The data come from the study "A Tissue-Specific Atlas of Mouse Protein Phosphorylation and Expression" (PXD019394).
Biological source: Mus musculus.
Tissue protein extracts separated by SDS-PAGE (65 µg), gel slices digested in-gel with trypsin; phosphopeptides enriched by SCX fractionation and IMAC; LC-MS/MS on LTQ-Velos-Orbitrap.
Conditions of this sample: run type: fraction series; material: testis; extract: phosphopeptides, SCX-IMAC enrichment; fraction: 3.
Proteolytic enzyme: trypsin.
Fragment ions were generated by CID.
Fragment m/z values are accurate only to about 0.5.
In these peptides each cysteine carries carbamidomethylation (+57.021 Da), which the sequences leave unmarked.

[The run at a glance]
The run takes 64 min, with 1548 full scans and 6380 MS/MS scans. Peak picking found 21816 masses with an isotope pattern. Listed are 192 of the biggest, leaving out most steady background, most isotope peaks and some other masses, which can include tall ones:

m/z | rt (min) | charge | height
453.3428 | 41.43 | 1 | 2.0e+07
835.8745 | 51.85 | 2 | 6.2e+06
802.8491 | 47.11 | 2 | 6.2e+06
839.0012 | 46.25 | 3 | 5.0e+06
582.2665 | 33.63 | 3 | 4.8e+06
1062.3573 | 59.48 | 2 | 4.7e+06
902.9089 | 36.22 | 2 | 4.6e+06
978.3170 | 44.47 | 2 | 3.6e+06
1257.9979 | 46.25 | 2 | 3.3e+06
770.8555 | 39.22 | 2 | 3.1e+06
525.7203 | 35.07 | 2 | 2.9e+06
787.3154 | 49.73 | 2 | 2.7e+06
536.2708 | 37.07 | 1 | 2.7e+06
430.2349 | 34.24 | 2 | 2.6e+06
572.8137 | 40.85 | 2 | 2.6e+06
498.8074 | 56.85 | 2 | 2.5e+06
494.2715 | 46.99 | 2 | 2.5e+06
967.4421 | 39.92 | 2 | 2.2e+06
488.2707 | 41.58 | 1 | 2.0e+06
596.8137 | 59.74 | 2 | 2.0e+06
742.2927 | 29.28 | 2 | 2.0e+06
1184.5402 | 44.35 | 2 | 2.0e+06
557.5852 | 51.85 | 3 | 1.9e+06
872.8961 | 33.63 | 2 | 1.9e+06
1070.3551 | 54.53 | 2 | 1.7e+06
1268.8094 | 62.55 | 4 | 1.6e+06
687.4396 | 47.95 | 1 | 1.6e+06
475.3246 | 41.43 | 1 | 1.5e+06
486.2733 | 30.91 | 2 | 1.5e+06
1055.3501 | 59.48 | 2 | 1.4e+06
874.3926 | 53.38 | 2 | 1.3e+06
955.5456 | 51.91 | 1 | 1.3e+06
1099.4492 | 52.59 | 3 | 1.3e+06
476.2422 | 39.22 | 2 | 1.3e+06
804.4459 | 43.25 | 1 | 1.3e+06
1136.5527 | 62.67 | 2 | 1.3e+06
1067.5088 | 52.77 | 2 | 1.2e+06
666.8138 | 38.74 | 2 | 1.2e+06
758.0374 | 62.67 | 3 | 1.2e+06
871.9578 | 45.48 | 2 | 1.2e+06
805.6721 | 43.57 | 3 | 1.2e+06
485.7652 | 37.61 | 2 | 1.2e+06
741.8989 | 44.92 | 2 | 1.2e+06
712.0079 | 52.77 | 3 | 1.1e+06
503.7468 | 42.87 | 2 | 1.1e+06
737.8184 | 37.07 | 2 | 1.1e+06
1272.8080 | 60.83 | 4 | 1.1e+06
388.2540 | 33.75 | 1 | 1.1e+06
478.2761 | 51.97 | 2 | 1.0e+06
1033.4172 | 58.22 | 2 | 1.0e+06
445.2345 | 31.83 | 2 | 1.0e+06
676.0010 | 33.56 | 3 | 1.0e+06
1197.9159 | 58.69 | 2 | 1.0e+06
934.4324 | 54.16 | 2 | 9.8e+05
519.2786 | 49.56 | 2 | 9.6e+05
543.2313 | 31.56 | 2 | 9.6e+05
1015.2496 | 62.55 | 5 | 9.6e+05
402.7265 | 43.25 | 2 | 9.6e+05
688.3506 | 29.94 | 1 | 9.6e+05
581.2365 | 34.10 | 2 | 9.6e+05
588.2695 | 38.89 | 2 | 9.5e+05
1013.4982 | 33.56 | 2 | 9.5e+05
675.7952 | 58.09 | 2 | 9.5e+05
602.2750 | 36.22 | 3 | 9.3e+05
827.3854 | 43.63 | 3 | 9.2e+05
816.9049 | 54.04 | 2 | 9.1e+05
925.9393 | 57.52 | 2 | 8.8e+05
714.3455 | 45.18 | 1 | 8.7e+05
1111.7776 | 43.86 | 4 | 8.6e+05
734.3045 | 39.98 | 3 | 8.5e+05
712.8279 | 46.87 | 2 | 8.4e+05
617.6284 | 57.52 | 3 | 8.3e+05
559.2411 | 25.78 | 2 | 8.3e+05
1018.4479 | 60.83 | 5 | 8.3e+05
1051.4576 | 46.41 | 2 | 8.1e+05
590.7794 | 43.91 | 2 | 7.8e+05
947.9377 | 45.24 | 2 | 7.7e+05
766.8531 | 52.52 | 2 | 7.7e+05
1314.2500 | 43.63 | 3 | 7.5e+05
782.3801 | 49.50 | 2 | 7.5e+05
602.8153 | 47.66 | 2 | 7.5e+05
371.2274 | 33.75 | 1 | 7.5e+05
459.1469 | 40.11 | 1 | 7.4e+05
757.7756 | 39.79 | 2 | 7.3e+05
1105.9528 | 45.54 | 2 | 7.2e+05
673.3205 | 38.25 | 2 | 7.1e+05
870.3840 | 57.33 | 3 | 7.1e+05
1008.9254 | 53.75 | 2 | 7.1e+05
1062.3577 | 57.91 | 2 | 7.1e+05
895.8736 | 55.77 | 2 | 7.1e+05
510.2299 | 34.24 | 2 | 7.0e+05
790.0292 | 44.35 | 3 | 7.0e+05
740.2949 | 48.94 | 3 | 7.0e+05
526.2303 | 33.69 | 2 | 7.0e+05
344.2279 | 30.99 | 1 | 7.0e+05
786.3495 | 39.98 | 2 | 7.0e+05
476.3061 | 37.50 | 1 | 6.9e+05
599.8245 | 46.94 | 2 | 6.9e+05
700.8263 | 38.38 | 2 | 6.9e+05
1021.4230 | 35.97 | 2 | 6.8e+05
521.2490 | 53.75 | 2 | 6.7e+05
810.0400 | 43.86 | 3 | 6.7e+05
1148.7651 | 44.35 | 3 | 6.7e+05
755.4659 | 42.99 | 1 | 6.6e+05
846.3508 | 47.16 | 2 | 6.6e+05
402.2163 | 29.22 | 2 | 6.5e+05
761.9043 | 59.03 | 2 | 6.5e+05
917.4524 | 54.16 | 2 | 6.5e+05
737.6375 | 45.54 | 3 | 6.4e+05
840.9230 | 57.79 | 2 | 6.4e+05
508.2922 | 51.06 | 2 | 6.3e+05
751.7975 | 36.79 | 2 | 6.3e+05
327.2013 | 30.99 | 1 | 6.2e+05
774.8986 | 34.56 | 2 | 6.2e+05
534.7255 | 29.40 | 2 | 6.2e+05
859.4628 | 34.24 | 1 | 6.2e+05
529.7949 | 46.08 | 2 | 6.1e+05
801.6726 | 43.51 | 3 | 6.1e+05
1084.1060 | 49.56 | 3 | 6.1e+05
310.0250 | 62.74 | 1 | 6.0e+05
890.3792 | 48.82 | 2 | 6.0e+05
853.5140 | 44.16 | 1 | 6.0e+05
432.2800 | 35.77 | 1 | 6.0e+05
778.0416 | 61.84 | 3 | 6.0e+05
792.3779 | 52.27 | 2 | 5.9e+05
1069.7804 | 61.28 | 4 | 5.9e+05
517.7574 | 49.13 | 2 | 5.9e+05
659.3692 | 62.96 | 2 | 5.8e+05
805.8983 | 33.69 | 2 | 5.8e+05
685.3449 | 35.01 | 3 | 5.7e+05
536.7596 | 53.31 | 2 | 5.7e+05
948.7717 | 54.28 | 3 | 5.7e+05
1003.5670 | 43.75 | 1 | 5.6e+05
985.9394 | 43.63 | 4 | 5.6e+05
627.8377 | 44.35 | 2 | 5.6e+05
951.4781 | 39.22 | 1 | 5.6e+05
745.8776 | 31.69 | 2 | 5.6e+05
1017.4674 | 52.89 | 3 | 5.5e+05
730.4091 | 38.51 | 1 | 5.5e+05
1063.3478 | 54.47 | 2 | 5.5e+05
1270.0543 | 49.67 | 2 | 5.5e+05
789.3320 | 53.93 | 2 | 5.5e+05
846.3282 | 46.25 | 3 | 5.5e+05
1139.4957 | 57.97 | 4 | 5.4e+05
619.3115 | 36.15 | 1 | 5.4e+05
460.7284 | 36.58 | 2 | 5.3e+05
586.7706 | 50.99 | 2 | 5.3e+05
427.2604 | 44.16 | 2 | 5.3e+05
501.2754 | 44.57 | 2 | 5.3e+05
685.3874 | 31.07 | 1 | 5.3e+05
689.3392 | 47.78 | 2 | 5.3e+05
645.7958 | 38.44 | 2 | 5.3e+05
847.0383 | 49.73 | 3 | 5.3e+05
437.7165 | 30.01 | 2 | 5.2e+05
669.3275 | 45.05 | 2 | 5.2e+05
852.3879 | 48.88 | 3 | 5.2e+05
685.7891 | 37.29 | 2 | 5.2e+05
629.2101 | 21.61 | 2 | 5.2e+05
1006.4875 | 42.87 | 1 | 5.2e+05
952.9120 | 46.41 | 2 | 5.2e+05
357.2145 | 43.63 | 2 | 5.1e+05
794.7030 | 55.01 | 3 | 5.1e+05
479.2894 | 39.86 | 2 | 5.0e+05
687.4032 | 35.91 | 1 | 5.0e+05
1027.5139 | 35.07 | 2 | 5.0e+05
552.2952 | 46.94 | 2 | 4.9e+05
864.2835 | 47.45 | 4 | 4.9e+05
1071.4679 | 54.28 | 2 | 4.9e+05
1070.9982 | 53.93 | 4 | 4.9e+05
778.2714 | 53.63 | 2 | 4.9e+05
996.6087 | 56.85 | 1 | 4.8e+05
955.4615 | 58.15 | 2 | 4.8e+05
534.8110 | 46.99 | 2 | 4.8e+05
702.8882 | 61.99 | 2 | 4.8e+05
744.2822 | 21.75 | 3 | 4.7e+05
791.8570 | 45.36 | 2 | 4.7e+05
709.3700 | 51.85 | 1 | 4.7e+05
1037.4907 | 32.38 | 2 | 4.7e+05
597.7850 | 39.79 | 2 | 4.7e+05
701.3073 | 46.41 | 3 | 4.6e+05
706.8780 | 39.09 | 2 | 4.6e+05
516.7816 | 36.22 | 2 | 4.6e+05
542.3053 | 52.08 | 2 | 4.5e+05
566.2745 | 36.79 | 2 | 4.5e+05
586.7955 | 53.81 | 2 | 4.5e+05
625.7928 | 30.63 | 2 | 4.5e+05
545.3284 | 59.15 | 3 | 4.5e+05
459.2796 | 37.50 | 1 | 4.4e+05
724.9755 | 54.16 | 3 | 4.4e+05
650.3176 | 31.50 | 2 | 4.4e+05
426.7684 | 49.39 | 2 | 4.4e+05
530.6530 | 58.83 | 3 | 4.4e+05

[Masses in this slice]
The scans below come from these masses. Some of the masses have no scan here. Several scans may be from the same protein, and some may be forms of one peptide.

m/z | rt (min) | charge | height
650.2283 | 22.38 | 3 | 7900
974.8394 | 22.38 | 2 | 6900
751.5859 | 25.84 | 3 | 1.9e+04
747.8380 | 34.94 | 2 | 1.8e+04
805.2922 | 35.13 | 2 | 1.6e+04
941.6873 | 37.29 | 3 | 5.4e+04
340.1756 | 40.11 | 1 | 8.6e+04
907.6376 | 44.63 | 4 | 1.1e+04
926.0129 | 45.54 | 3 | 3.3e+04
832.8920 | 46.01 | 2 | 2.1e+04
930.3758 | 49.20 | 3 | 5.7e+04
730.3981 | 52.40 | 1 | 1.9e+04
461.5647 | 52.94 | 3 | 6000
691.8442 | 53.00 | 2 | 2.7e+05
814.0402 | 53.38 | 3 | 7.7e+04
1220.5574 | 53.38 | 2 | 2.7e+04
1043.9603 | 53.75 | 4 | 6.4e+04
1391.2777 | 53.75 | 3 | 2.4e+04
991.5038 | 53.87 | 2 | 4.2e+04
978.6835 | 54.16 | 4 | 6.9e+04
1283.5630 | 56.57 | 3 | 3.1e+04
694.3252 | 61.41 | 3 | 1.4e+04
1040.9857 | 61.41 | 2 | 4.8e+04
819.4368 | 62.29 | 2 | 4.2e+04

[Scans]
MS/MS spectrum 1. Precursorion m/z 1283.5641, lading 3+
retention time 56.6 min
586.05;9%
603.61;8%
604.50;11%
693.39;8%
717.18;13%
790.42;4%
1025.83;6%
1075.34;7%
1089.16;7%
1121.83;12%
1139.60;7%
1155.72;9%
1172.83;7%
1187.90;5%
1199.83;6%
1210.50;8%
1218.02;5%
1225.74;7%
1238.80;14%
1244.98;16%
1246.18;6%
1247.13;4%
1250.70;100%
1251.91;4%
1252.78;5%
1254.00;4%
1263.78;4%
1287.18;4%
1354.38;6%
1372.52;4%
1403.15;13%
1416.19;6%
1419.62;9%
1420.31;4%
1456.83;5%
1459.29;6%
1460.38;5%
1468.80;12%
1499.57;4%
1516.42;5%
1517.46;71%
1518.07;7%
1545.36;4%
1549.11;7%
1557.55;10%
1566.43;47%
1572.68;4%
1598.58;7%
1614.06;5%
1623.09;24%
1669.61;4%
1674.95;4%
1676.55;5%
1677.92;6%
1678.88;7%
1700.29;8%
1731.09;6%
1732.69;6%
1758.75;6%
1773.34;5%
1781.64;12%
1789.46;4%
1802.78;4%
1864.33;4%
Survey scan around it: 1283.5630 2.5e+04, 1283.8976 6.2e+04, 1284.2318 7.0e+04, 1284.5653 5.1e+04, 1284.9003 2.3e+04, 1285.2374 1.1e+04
What each peak is: 604.50 b5; 693.39 y12(2+); 717.18 b6 or y19(3+); 790.42 y7; 1155.72 y32-98(3+); 1250.70 precursor-98(3+); 1403.15 y25-18(2+); 1419.62 y26-98(2+); 1468.80 y26(2+); 1557.55 y28-18(2+); 1566.43 y28(2+); 1623.09 y29(2+); 1732.69 y32-98(2+); 1781.64 y32(2+); 1789.46 y33-98(2+); 1802.78 b33-98(2+)
Best match: (ac)-MITSELPVLQDSTNETTAHS(ph)DAGS(ph)ELEETEVKGK (very low) / (ac)-MITSELPVLQDSTNET(ph)TAHSDAGS(ph)ELEETEVKGK (very low) / (ac)-MITSELPVLQDSTNETT(ph)AHSDAGS(ph)ELEETEVKGK (very low)
These differ only in where the modification sits.

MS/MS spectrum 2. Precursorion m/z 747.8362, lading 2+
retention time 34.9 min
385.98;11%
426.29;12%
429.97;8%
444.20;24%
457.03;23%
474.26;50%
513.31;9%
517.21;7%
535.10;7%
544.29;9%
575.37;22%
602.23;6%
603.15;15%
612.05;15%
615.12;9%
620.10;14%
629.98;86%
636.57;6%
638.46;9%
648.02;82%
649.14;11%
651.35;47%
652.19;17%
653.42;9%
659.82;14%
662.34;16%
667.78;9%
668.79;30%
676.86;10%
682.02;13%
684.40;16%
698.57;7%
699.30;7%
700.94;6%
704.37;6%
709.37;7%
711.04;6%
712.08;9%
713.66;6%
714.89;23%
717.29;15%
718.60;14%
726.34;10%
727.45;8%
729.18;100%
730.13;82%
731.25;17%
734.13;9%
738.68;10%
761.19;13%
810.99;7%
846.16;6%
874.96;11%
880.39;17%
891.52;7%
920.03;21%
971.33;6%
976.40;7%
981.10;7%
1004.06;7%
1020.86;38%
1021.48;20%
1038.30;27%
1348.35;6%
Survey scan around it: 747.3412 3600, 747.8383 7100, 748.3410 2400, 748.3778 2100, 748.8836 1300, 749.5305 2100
What each peak is: 385.98 b3; 457.03 b4; 474.26 y4; 575.37 y5; 602.23 b5-18; 603.15 b5-17; 612.05 y11(2+); 620.10 b5; 668.79 y12(2+); 704.37 y6; 734.13 b6; 738.68 precursor-18(2+); 761.19 y7; 920.03 b8; 1038.30 y9; 1348.35 b12
Best match: (carb)-DINAYNGETPTEK (fairly high)

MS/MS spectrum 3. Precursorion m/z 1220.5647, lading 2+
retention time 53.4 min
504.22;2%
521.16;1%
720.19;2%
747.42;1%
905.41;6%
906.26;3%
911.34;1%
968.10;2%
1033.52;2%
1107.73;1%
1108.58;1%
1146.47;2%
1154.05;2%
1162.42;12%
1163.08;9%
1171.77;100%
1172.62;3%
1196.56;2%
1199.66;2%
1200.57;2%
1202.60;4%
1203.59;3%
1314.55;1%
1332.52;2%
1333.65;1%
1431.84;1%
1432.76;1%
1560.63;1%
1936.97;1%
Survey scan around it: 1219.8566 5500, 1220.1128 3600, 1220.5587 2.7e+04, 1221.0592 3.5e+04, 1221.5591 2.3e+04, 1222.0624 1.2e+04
What each peak is: 504.22 y4; 521.16 b5-98; 720.19 b6; 747.42 y6; 905.41 y8; 906.26 y8+i; 911.34 b8-98; 968.10 y17(2+); 1033.52 y9; 1171.77 precursor-98(2+); 1196.56 b11-98; 1199.66 y11-18
Best match: (pyro)-QVQS(ph)LTCEVDALKGTNESLER (fairly high)

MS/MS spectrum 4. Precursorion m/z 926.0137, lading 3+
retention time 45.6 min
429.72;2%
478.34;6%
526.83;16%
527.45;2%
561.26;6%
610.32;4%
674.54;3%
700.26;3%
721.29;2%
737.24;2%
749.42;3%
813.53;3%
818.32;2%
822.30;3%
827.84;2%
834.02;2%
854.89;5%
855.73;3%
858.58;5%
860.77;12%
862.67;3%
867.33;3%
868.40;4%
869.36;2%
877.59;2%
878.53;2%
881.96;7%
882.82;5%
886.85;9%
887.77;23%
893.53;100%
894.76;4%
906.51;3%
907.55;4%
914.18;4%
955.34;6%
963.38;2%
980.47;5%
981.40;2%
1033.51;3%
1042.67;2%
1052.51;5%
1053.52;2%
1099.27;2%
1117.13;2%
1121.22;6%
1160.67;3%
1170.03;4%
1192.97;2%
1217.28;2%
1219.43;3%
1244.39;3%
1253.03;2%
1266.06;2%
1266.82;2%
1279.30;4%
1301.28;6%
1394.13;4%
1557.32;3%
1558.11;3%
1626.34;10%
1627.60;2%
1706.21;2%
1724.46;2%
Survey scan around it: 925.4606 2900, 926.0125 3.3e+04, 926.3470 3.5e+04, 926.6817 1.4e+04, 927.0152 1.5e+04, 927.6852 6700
What each peak is: 478.34 y9(2+); 526.83 b9-98(2+) or y10(2+); 610.32 y11(2+); 700.26 y13-98(2+); 737.24 b6; 749.42 y13(2+); 858.58 y8; 887.77 y16-98(2+); 893.53 precursor-98(3+); 955.34 y9; 1052.51 y10; 1053.52 y10+i; 1170.03 y20(2+); 1217.28 b21-98(2+); 1219.43 y11; 1266.06 b21(2+); 1279.30 b10; 1557.32 b12; 1626.34 b13-98; 1724.46 b13
Best match: NRS(ph)PSDS(ph)DMEDYS(ph)PPPSLSEVAR (low) / NRS(ph)PS(ph)DSDMEDYS(ph)PPPSLSEVAR (very low) / NRSPS(ph)DS(ph)DMEDYS(ph)PPPSLSEVAR (very low)
These differ only in where the modification sits.

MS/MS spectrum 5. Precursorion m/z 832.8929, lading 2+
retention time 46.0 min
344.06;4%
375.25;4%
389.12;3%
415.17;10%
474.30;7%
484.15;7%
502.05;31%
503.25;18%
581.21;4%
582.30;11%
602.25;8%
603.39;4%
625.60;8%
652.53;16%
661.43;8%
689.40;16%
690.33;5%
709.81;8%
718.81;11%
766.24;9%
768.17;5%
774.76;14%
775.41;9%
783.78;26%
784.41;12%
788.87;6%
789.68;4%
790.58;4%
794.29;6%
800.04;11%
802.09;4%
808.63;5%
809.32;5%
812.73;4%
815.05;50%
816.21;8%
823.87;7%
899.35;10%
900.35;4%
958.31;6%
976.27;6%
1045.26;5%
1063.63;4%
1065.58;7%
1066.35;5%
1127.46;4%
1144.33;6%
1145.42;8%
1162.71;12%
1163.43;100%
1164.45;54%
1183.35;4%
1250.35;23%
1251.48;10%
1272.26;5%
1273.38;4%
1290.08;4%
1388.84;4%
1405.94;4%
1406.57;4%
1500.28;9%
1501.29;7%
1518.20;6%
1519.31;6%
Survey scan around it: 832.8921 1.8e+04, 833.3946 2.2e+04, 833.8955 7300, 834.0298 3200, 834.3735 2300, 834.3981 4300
What each peak is: 344.06 b3; 375.25 y3; 415.17 b4; 474.30 a5; 484.15 b5-18; 502.05 b5; 581.21 b6-18; 582.30 y10(2+) or b6-17; 602.25 y5; 603.39 y5+i; 625.60 y11(2+); 652.53 y12-18(2+); 661.43 y12(2+); 689.40 y6; 690.33 y6+i; 709.81 y13-18(2+); 718.81 y13(2+); 766.24 b7; 775.41 y14(2+); 783.78 precursor-98(2+); 823.87 precursor-18(2+); 899.35 y8; 900.35 y8+i; 958.31 b9-18; 976.27 b9; 1045.26 b10-18; 1065.58 y10-98; 1144.33 b11-18; 1145.42 y10-18 or b11-17; 1162.71 b11; 1163.43 y10; 1164.45 y10+i; 1250.35 y11; 1251.48 y11+i
Best match: DIDASPS(ph)PLSVQDLK (high)

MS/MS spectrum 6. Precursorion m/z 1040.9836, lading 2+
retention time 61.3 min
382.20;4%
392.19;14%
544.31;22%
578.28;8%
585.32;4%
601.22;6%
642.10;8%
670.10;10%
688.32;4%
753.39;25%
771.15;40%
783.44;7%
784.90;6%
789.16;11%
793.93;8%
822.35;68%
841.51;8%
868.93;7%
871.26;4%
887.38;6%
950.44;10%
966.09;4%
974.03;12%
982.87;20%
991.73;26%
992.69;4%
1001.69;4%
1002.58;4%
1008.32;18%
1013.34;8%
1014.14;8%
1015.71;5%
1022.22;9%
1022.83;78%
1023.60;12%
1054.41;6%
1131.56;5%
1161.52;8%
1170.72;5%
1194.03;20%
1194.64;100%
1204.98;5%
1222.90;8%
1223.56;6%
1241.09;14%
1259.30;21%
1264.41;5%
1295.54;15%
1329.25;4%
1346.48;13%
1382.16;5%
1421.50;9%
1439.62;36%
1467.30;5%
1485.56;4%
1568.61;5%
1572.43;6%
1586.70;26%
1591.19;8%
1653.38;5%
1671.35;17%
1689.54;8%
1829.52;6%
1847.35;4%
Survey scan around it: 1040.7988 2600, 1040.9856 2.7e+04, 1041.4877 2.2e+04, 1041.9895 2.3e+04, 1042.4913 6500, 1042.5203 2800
What each peak is: 382.20 b3; 392.19 y4; 544.31 b5-98; 578.28 y6; 601.22 b6-98; 642.10 b5; 688.32 b7-98; 784.90 y15-18(2+); 789.16 b8-98; 793.93 y15(2+); 822.35 y8; 841.51 y16-18(2+); 887.38 b8; 950.44 y9; 991.73 precursor-98(2+); 1131.56 b10; 1161.52 b11-98; 1194.64 y11; 1295.54 y12; 1439.62 y14; 1485.56 b13-18; 1568.61 y15-18; 1586.70 y15; 1689.54 b15
Best match: S(ph)VDIFGSTPFQPFSVSASK (high)

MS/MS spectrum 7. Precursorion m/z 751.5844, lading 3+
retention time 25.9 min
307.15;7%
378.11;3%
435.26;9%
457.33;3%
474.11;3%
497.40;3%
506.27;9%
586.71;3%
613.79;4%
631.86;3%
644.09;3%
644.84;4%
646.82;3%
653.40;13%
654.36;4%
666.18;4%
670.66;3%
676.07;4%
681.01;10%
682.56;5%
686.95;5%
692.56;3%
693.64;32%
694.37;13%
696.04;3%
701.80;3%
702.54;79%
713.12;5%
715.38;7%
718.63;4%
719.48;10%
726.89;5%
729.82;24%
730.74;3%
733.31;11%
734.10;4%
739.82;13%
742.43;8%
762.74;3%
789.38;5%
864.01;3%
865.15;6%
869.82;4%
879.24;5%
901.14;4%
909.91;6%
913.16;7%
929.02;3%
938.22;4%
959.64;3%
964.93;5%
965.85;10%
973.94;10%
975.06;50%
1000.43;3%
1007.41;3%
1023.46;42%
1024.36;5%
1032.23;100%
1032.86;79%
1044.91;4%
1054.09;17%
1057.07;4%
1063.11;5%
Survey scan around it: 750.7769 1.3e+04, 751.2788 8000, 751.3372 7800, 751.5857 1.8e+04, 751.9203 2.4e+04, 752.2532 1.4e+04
What each peak is: 307.15 y2; 378.11 y3; 435.26 y4; 506.27 y5; 586.71 y11(2+); 789.38 y15(2+); 965.85 y18-18(2+); 973.94 b18(2+); 975.06 y18(2+); 1000.43 y9; 1023.46 y19-18(2+); 1032.23 y19(2+); 1054.09 b19(2+)
Best match: (ac)-M(ox)DPNCSCASDGSCSCAGACK (high)

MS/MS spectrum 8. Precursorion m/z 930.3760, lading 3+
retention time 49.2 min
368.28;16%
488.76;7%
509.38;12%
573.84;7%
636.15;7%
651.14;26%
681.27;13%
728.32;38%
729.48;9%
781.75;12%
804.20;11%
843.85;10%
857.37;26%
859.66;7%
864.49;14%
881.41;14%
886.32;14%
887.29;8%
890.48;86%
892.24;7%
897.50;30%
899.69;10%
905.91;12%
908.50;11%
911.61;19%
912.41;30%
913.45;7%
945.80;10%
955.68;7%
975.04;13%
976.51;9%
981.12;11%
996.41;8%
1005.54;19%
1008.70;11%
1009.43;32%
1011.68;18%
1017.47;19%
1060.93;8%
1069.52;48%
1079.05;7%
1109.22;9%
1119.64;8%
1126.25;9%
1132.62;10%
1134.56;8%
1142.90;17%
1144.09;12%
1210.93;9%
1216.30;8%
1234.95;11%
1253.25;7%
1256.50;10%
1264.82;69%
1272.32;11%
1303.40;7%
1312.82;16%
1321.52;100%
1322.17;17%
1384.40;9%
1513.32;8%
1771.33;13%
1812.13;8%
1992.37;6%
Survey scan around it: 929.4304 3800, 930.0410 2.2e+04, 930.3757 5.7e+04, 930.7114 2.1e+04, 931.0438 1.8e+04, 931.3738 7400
What each peak is: 368.28 b3; 509.38 y8(2+); 573.84 y9(2+); 651.14 b6; 681.27 b7-98; 728.32 y6; 729.48 y6+i; 857.37 y7; 881.41 y14-18(2+); 886.32 b15(2+); 890.48 y14(2+); 897.50 precursor-98(3+); 945.80 y15-18(2+); 996.41 y16-18(2+); 1005.54 y16(2+); 1009.43 b9; 1017.47 y8; 1069.52 y17(2+); 1210.93 y20(2+); 1216.30 b21-98(2+); 1253.25 b11; 1264.82 b21(2+); 1272.32 b22-98(2+); 1321.52 b22(2+); 1384.40 b12; 1513.32 b13; 1771.33 b15
Best match: SLS(ph)PGEQTEDEMEEECEPEELLK via the M+1 peak (fairly high) / S(ph)LSPGEQTEDEMEEECEPEELLK via the M+1 peak (very low)
These differ only in where the modification sits.

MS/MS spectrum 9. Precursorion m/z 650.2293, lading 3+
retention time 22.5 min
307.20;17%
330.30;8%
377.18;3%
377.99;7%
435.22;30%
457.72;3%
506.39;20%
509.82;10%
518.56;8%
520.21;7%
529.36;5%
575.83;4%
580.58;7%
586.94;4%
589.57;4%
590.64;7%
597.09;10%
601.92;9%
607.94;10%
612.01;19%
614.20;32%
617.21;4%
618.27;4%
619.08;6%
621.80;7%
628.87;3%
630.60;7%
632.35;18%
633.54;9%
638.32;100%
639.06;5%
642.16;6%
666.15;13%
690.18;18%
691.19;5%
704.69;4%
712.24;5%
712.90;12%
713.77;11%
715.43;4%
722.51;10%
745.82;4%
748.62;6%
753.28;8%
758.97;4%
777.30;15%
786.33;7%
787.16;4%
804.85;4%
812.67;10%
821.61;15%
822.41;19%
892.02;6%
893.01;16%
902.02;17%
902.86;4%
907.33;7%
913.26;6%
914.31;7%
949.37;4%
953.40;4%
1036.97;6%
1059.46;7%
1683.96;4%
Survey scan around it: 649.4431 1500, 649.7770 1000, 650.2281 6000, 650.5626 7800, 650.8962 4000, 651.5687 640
Compared with scan 7, this peptide measures about 304.07 Da lighter. The peaks in common include that scan's y2, y4, y5 and y11(2+). Shifted by that mass, divided by the ion's charge: scan 7's b18(2+) to 821.61 (b16(2+) here), b19(2+) to 902.02 (b17(2+) here).
What each peak is: 307.20 y2; 377.18 y7(2+); 435.22 y4; 506.39 y5; 509.82 b10-18(2+); 518.56 b10(2+); 520.21 y10-18(2+); 529.36 y10(2+); 586.94 y11(2+); 619.08 b5; 630.60 y12(2+); 642.16 b12(2+); 666.15 y6 or y13(2+); 690.18 b6; 691.19 b6+i; 722.51 b13(2+); 745.82 y14(2+); 753.28 y7; 777.30 b7; 786.33 b15(2+); 812.67 b16-18(2+); 821.61 b16(2+); 893.01 b17-18(2+); 902.02 b17(2+); 913.26 y8; 949.37 b9
Best match: PNCSCASDGSCSCAGACK (high)

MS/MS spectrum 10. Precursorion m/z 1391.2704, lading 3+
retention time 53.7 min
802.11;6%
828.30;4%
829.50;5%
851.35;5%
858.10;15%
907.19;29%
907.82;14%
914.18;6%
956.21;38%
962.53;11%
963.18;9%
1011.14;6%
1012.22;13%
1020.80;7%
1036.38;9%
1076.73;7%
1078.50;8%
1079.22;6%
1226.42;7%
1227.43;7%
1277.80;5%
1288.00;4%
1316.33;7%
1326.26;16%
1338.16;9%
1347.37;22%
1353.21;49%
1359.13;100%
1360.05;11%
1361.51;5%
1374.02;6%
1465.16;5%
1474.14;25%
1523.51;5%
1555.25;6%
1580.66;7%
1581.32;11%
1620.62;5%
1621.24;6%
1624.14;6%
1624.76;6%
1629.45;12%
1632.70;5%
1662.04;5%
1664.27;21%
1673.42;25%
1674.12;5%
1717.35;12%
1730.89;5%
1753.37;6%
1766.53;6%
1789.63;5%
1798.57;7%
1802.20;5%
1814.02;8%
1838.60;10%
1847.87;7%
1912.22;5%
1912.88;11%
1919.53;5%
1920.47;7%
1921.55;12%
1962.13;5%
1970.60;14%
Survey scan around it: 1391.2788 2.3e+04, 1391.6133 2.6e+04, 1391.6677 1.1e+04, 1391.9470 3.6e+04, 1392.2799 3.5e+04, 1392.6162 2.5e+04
What each peak is: 802.11 y13-98(2+); 828.30 b8; 907.82 y14(2+); 956.21 y15(2+); 1078.50 y18-98(2+); 1226.42 b12; 1227.43 b12+i; 1624.76 b17-18; 1629.45 y28(2+); 1789.63 b18; 1920.47 b34(2+)
Best match: LLSQEAADSPVDSGQGSFETLEPLS(ph)ERDS(ph)DEEIFVSK (very low) / LLSQEAADSPVDSGQGSFETLEPLS(ph)ERDSDEEIFVS(ph)K (very low) / LLSQEAADSPVDSGQGSFETLEPLSERDS(ph)DEEIFVS(ph)K (very low)
These differ only in where the modification sits.

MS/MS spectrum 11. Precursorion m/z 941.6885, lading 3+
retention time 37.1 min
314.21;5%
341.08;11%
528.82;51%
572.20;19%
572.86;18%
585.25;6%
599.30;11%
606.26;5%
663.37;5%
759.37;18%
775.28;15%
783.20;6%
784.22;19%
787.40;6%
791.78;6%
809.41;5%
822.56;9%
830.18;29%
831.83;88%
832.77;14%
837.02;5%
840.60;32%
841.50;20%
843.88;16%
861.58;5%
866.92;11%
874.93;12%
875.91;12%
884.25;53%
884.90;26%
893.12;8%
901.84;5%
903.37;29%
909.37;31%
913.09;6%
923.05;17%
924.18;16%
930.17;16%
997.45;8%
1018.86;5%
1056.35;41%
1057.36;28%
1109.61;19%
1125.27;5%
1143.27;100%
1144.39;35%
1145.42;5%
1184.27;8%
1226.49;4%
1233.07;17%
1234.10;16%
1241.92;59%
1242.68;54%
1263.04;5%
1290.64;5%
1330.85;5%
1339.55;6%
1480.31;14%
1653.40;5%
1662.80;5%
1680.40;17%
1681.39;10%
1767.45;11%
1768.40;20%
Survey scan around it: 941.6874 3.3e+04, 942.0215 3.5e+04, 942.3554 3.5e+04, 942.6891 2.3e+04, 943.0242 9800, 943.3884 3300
What each peak is: 341.08 b4; 528.82 y8(2+); 572.20 y9(2+); 599.30 y4; 606.26 b7; 759.37 y5; 775.28 b15-18(2+); 784.22 b15(2+); 791.78 b16-98(2+); 830.18 y6; 831.83 b16-18(2+); 840.60 b16(2+); 884.25 b17(2+); 909.37 precursor-98(3+); 997.45 b19(2+); 1056.35 y8; 1057.36 y8+i; 1109.61 y18(2+); 1125.27 y9-18; 1143.27 y9; 1144.39 y9+i; 1184.27 y20-18(2+); 1233.07 y21-18(2+); 1241.92 y21(2+); 1480.31 b14; 1680.40 b16; 1681.39 b16+i; 1767.45 b17
Best match: GGPEPPAS(ph)SEM(ox)DDNSLSPEACYECK (low) / GGPEPPASS(ph)EM(ox)DDNSLSPEACYECK (low)
These differ only in where the modification sits.

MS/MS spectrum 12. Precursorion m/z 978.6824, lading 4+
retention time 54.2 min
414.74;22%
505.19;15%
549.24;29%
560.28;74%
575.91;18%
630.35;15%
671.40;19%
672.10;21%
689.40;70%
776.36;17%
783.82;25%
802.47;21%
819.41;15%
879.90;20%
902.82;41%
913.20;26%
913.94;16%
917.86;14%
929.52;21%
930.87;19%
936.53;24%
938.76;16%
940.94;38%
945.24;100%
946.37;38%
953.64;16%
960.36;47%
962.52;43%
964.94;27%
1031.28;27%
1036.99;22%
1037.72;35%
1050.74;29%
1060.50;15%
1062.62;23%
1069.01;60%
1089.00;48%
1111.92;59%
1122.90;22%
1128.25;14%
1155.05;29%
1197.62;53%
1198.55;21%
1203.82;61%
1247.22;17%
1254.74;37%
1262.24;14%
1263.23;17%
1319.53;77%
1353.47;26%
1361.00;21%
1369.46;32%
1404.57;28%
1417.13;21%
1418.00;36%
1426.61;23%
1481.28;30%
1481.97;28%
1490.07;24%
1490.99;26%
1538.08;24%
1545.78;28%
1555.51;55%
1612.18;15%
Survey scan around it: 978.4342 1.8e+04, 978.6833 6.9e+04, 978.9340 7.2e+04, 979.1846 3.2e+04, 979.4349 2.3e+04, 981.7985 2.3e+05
What each peak is: 549.24 b6-98; 560.28 y4; 671.40 y5-18; 689.40 y5; 802.47 y6; 902.82 b17(2+); 1060.50 y8; 1089.00 y29(3+); 1122.90 y30(3+); 1319.53 b25(2+); 1369.46 b26(2+); 1417.13 b27-18(2+); 1426.61 b27(2+); 1490.99 b28(2+); 1555.51 b29(2+); 1612.18 b30(2+)
Best match: GT(ph)PPLTPSDS(ph)PQARPAASAMDEDALTLEELEEQQR via the M+1 peak (very low) / GTPPLT(ph)PSDS(ph)PQARPAASAMDEDALTLEELEEQQR via the M+1 peak (very low) / GT(ph)PPLTPS(ph)DSPQARPAASAMDEDALTLEELEEQQR via the M+1 peak (very low) / GTPPLT(ph)PS(ph)DSPQARPAASAMDEDALTLEELEEQQR via the M+1 peak (very low)
These differ only in where the modification sits.

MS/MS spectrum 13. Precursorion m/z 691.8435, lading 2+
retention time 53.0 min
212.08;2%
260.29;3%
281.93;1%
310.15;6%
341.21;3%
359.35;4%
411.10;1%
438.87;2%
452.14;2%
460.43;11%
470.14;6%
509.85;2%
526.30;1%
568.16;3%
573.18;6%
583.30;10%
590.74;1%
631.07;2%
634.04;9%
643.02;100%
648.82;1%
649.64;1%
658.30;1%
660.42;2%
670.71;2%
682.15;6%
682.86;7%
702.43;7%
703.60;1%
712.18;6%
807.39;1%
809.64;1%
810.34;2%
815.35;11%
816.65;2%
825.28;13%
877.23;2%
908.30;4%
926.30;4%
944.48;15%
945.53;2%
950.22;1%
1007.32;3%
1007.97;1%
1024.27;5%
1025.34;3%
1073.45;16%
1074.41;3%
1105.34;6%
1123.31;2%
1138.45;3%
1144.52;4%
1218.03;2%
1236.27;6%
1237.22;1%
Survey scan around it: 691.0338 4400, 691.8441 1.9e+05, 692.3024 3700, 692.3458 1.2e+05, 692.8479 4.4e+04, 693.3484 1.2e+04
What each peak is: 212.08 b3-98; 260.29 y2; 310.15 b3; 359.35 y3; 438.87 b4; 460.43 y4; 470.14 b5-98; 568.16 b5; 573.18 y5; 583.30 b6-98; 643.02 precursor-98(2+); 682.86 precursor-18(2+); 702.43 y6; 703.60 y6+i; 712.18 b7-98; 810.34 b7; 815.35 y7; 825.28 b8-98; 926.30 b9-98; 944.48 y8; 945.53 y8+i; 1024.27 b9; 1073.45 y9; 1074.41 y9+i; 1105.34 b10-18; 1138.45 b11-98; 1144.52 y10
Best match: S(ph)AAEELELTVLK (high)

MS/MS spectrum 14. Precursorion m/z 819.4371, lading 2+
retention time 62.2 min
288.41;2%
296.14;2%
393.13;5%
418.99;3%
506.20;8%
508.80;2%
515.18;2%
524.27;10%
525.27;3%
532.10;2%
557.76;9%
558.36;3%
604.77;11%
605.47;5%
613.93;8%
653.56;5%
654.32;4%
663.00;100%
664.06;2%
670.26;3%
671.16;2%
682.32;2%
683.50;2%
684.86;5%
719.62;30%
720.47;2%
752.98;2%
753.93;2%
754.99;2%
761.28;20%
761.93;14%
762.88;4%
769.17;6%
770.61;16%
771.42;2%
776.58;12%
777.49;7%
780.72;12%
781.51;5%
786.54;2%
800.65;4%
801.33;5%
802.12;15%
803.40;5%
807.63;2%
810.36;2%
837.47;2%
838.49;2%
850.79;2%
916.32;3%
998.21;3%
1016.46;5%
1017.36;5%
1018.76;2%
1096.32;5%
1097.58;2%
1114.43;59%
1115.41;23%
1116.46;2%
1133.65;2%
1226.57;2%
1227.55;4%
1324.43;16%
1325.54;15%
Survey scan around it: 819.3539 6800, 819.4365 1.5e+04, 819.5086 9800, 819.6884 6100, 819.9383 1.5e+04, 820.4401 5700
What each peak is: 296.14 b3-18; 393.13 b4-18; 506.20 b5-18; 515.18 y4; 524.27 b5; 525.27 b5+i; 557.76 y9(2+); 663.00 y11(2+); 670.26 y12-98(2+); 682.32 y5; 719.62 y12(2+); 769.17 y6; 770.61 precursor-98(2+); 810.36 precursor-18(2+); 916.32 y7; 1016.46 y9-98; 1096.32 y9-18; 1114.43 y9; 1115.41 y9+i; 1226.57 y11-98; 1227.55 y10; 1324.43 y11; 1325.54 y11+i
Best match: ISLPLPTFSS(ph)LNLR (medium) / ISLPLPTFS(ph)SLNLR (very low)
These differ only in where the modification sits.

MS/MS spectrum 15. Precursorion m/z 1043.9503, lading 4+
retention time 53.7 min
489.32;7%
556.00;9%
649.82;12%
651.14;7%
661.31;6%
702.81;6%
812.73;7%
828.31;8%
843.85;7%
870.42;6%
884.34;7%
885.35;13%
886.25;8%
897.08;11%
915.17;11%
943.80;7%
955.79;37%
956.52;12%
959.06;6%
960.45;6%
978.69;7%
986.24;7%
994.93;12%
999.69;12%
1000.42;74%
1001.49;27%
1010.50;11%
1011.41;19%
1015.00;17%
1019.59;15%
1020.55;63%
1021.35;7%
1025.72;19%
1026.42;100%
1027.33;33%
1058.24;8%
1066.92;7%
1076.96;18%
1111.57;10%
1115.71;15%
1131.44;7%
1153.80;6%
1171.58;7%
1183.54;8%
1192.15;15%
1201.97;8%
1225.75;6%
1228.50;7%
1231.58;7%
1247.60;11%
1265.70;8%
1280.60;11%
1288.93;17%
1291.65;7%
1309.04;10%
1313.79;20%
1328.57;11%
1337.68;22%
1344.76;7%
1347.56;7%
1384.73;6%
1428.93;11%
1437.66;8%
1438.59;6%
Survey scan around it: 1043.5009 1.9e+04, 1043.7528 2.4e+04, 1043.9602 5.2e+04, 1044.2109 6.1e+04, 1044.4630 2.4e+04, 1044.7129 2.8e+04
What each peak is: 828.31 b8; 955.79 y15(2+); 1010.50 b20(2+); 1019.59 precursor-98(4+); 1020.55 y16(2+); 1058.24 b21-18(2+); 1066.92 b21(2+); 1076.96 y17(2+); 1111.57 b11; 1115.71 y29(3+) or y9-98; 1131.44 b22(2+); 1192.15 y19(2+); 1265.70 y20(2+); 1280.60 b25(2+); 1309.04 y21(2+); 1313.79 b13; 1328.57 y10; 1337.68 y22(2+); 1344.76 b26(2+)
Best match: LLSQEAADSPVDSGQGSFETLEPLSERDS(ph)DEEIFVS(ph)K via the M+1 peak (low) / LLSQEAADSPVDSGQGSFETLEPLS(ph)ERDSDEEIFVS(ph)K via the M+1 peak (very low) / LLSQEAADSPVDSGQGSFETLEPLS(ph)ERDS(ph)DEEIFVSK via the M+1 peak (very low)
These differ only in where the modification sits.

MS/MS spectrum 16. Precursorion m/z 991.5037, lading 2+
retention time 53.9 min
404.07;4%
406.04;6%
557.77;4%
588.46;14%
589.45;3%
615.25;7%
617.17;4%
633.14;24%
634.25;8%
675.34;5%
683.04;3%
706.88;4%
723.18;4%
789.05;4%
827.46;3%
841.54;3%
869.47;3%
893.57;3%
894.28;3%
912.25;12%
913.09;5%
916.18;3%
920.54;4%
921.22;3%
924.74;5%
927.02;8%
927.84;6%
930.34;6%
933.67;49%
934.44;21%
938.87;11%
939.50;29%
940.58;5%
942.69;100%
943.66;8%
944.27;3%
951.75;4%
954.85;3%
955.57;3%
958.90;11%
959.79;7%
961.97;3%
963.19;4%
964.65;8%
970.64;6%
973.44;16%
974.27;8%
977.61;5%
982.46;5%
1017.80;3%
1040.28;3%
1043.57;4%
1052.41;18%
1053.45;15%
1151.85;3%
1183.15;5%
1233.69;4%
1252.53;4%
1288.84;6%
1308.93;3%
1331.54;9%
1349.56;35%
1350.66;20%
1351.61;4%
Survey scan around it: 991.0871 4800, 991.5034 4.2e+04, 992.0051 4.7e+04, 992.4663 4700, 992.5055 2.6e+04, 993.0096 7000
What each peak is: 404.07 y3; 406.04 b3; 588.46 y5; 589.45 y5+i; 615.25 b5-18; 633.14 b5; 634.25 b5+i; 675.34 y12(2+); 841.54 y8-98; 912.25 b8-18; 913.09 b8-18+i; 921.22 y8-18; 927.02 y16(2+); 930.34 b8; 939.50 y8; 940.58 y8+i; 942.69 precursor-98(2+); 982.46 precursor-18(2+); 1043.57 b9; 1052.41 y9; 1252.53 y11; 1331.54 y12-18; 1349.56 y12; 1350.66 y12+i
Best match: (ac)-SYINLPTVLPSS(ph)PSKTR (medium) / (ac)-SYINLPTVLPS(ph)SPSKTR (very low)
These differ only in where the modification sits.

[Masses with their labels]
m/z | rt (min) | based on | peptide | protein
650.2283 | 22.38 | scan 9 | PNCSCASDGSCSCAGACK | Mt2
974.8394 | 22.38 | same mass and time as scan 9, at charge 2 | PNCSCASDGSCSCAGACK | Mt2
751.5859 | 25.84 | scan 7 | (ac)-M(ox)DPNCSCASDGSCSCAGACK | Mt2
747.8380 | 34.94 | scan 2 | (carb)-DINAYNGETPTEK | Prdx6
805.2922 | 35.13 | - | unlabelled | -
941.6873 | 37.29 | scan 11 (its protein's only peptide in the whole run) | GGPEPPAS(ph)SEM(ox)DDNSLSPEACYECK (site uncertain) | Fbn1 (rests on one peptide)
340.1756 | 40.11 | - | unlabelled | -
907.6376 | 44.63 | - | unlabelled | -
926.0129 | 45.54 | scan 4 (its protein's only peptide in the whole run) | NRS(ph)PSDS(ph)DMEDYS(ph)PPPSLSEVAR (site uncertain) | Nipbl (rests on one peptide)
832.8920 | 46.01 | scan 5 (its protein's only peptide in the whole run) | DIDASPS(ph)PLSVQDLK | Sugp1 (rests on one peptide)
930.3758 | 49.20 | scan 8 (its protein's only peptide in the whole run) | SLS(ph)PGEQTEDEMEEECEPEELLK via the M+1 peak (site uncertain) | Wdr62 (rests on one peptide)
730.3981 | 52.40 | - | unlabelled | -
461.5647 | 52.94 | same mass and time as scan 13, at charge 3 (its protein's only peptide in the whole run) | S(ph)AAEELELTVLK | Ctnnal1 (rests on one peptide)
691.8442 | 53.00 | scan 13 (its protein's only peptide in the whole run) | S(ph)AAEELELTVLK | Ctnnal1 (rests on one peptide)
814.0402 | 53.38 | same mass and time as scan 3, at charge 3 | (pyro)-QVQS(ph)LTCEVDALKGTNESLER | Vim
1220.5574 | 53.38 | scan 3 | (pyro)-QVQS(ph)LTCEVDALKGTNESLER | Vim
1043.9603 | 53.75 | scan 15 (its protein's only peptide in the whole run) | LLSQEAADSPVDSGQGSFETLEPLSERDS(ph)DEEIFVS(ph)K via the M+1 peak (site uncertain) | Clspn (rests on one peptide)
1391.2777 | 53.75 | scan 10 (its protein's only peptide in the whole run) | LLSQEAADSPVDSGQGSFETLEPLS(ph)ERDS(ph)DEEIFVSK (only a guess) | Clspn, if the peptide is right (rests on one peptide)
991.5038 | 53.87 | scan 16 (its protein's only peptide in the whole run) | (ac)-SYINLPTVLPSS(ph)PSKTR (site uncertain) | Tk1 (rests on one peptide)
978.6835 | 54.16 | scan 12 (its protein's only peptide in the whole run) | GT(ph)PPLTPSDS(ph)PQARPAASAMDEDALTLEELEEQQR via the M+1 peak (only a guess) | Zcchc8, if the peptide is right (rests on one peptide)
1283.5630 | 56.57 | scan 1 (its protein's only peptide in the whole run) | (ac)-MITSELPVLQDSTNETTAHS(ph)DAGS(ph)ELEETEVKGK (only a guess) | Stag1, if the peptide is right (rests on one peptide)
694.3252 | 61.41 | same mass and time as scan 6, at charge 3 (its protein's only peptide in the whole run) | S(ph)VDIFGSTPFQPFSVSASK | Bmp2k (rests on one peptide)
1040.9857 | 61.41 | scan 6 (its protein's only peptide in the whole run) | S(ph)VDIFGSTPFQPFSVSASK | Bmp2k (rests on one peptide)
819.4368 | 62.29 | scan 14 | ISLPLPTFSS(ph)LNLR (site uncertain) | Vim

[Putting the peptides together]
- Scans 3 and 14: 2 peptides of Vimentin (Vim, P20152). These scans cover residues 322-342 and 411-424 of its 466 residues.
- Scans 7 and 9: 2 peptides of Metallothionein-2 (Mt2, P02798). These scans cover residues 1-20 of its 61 residues.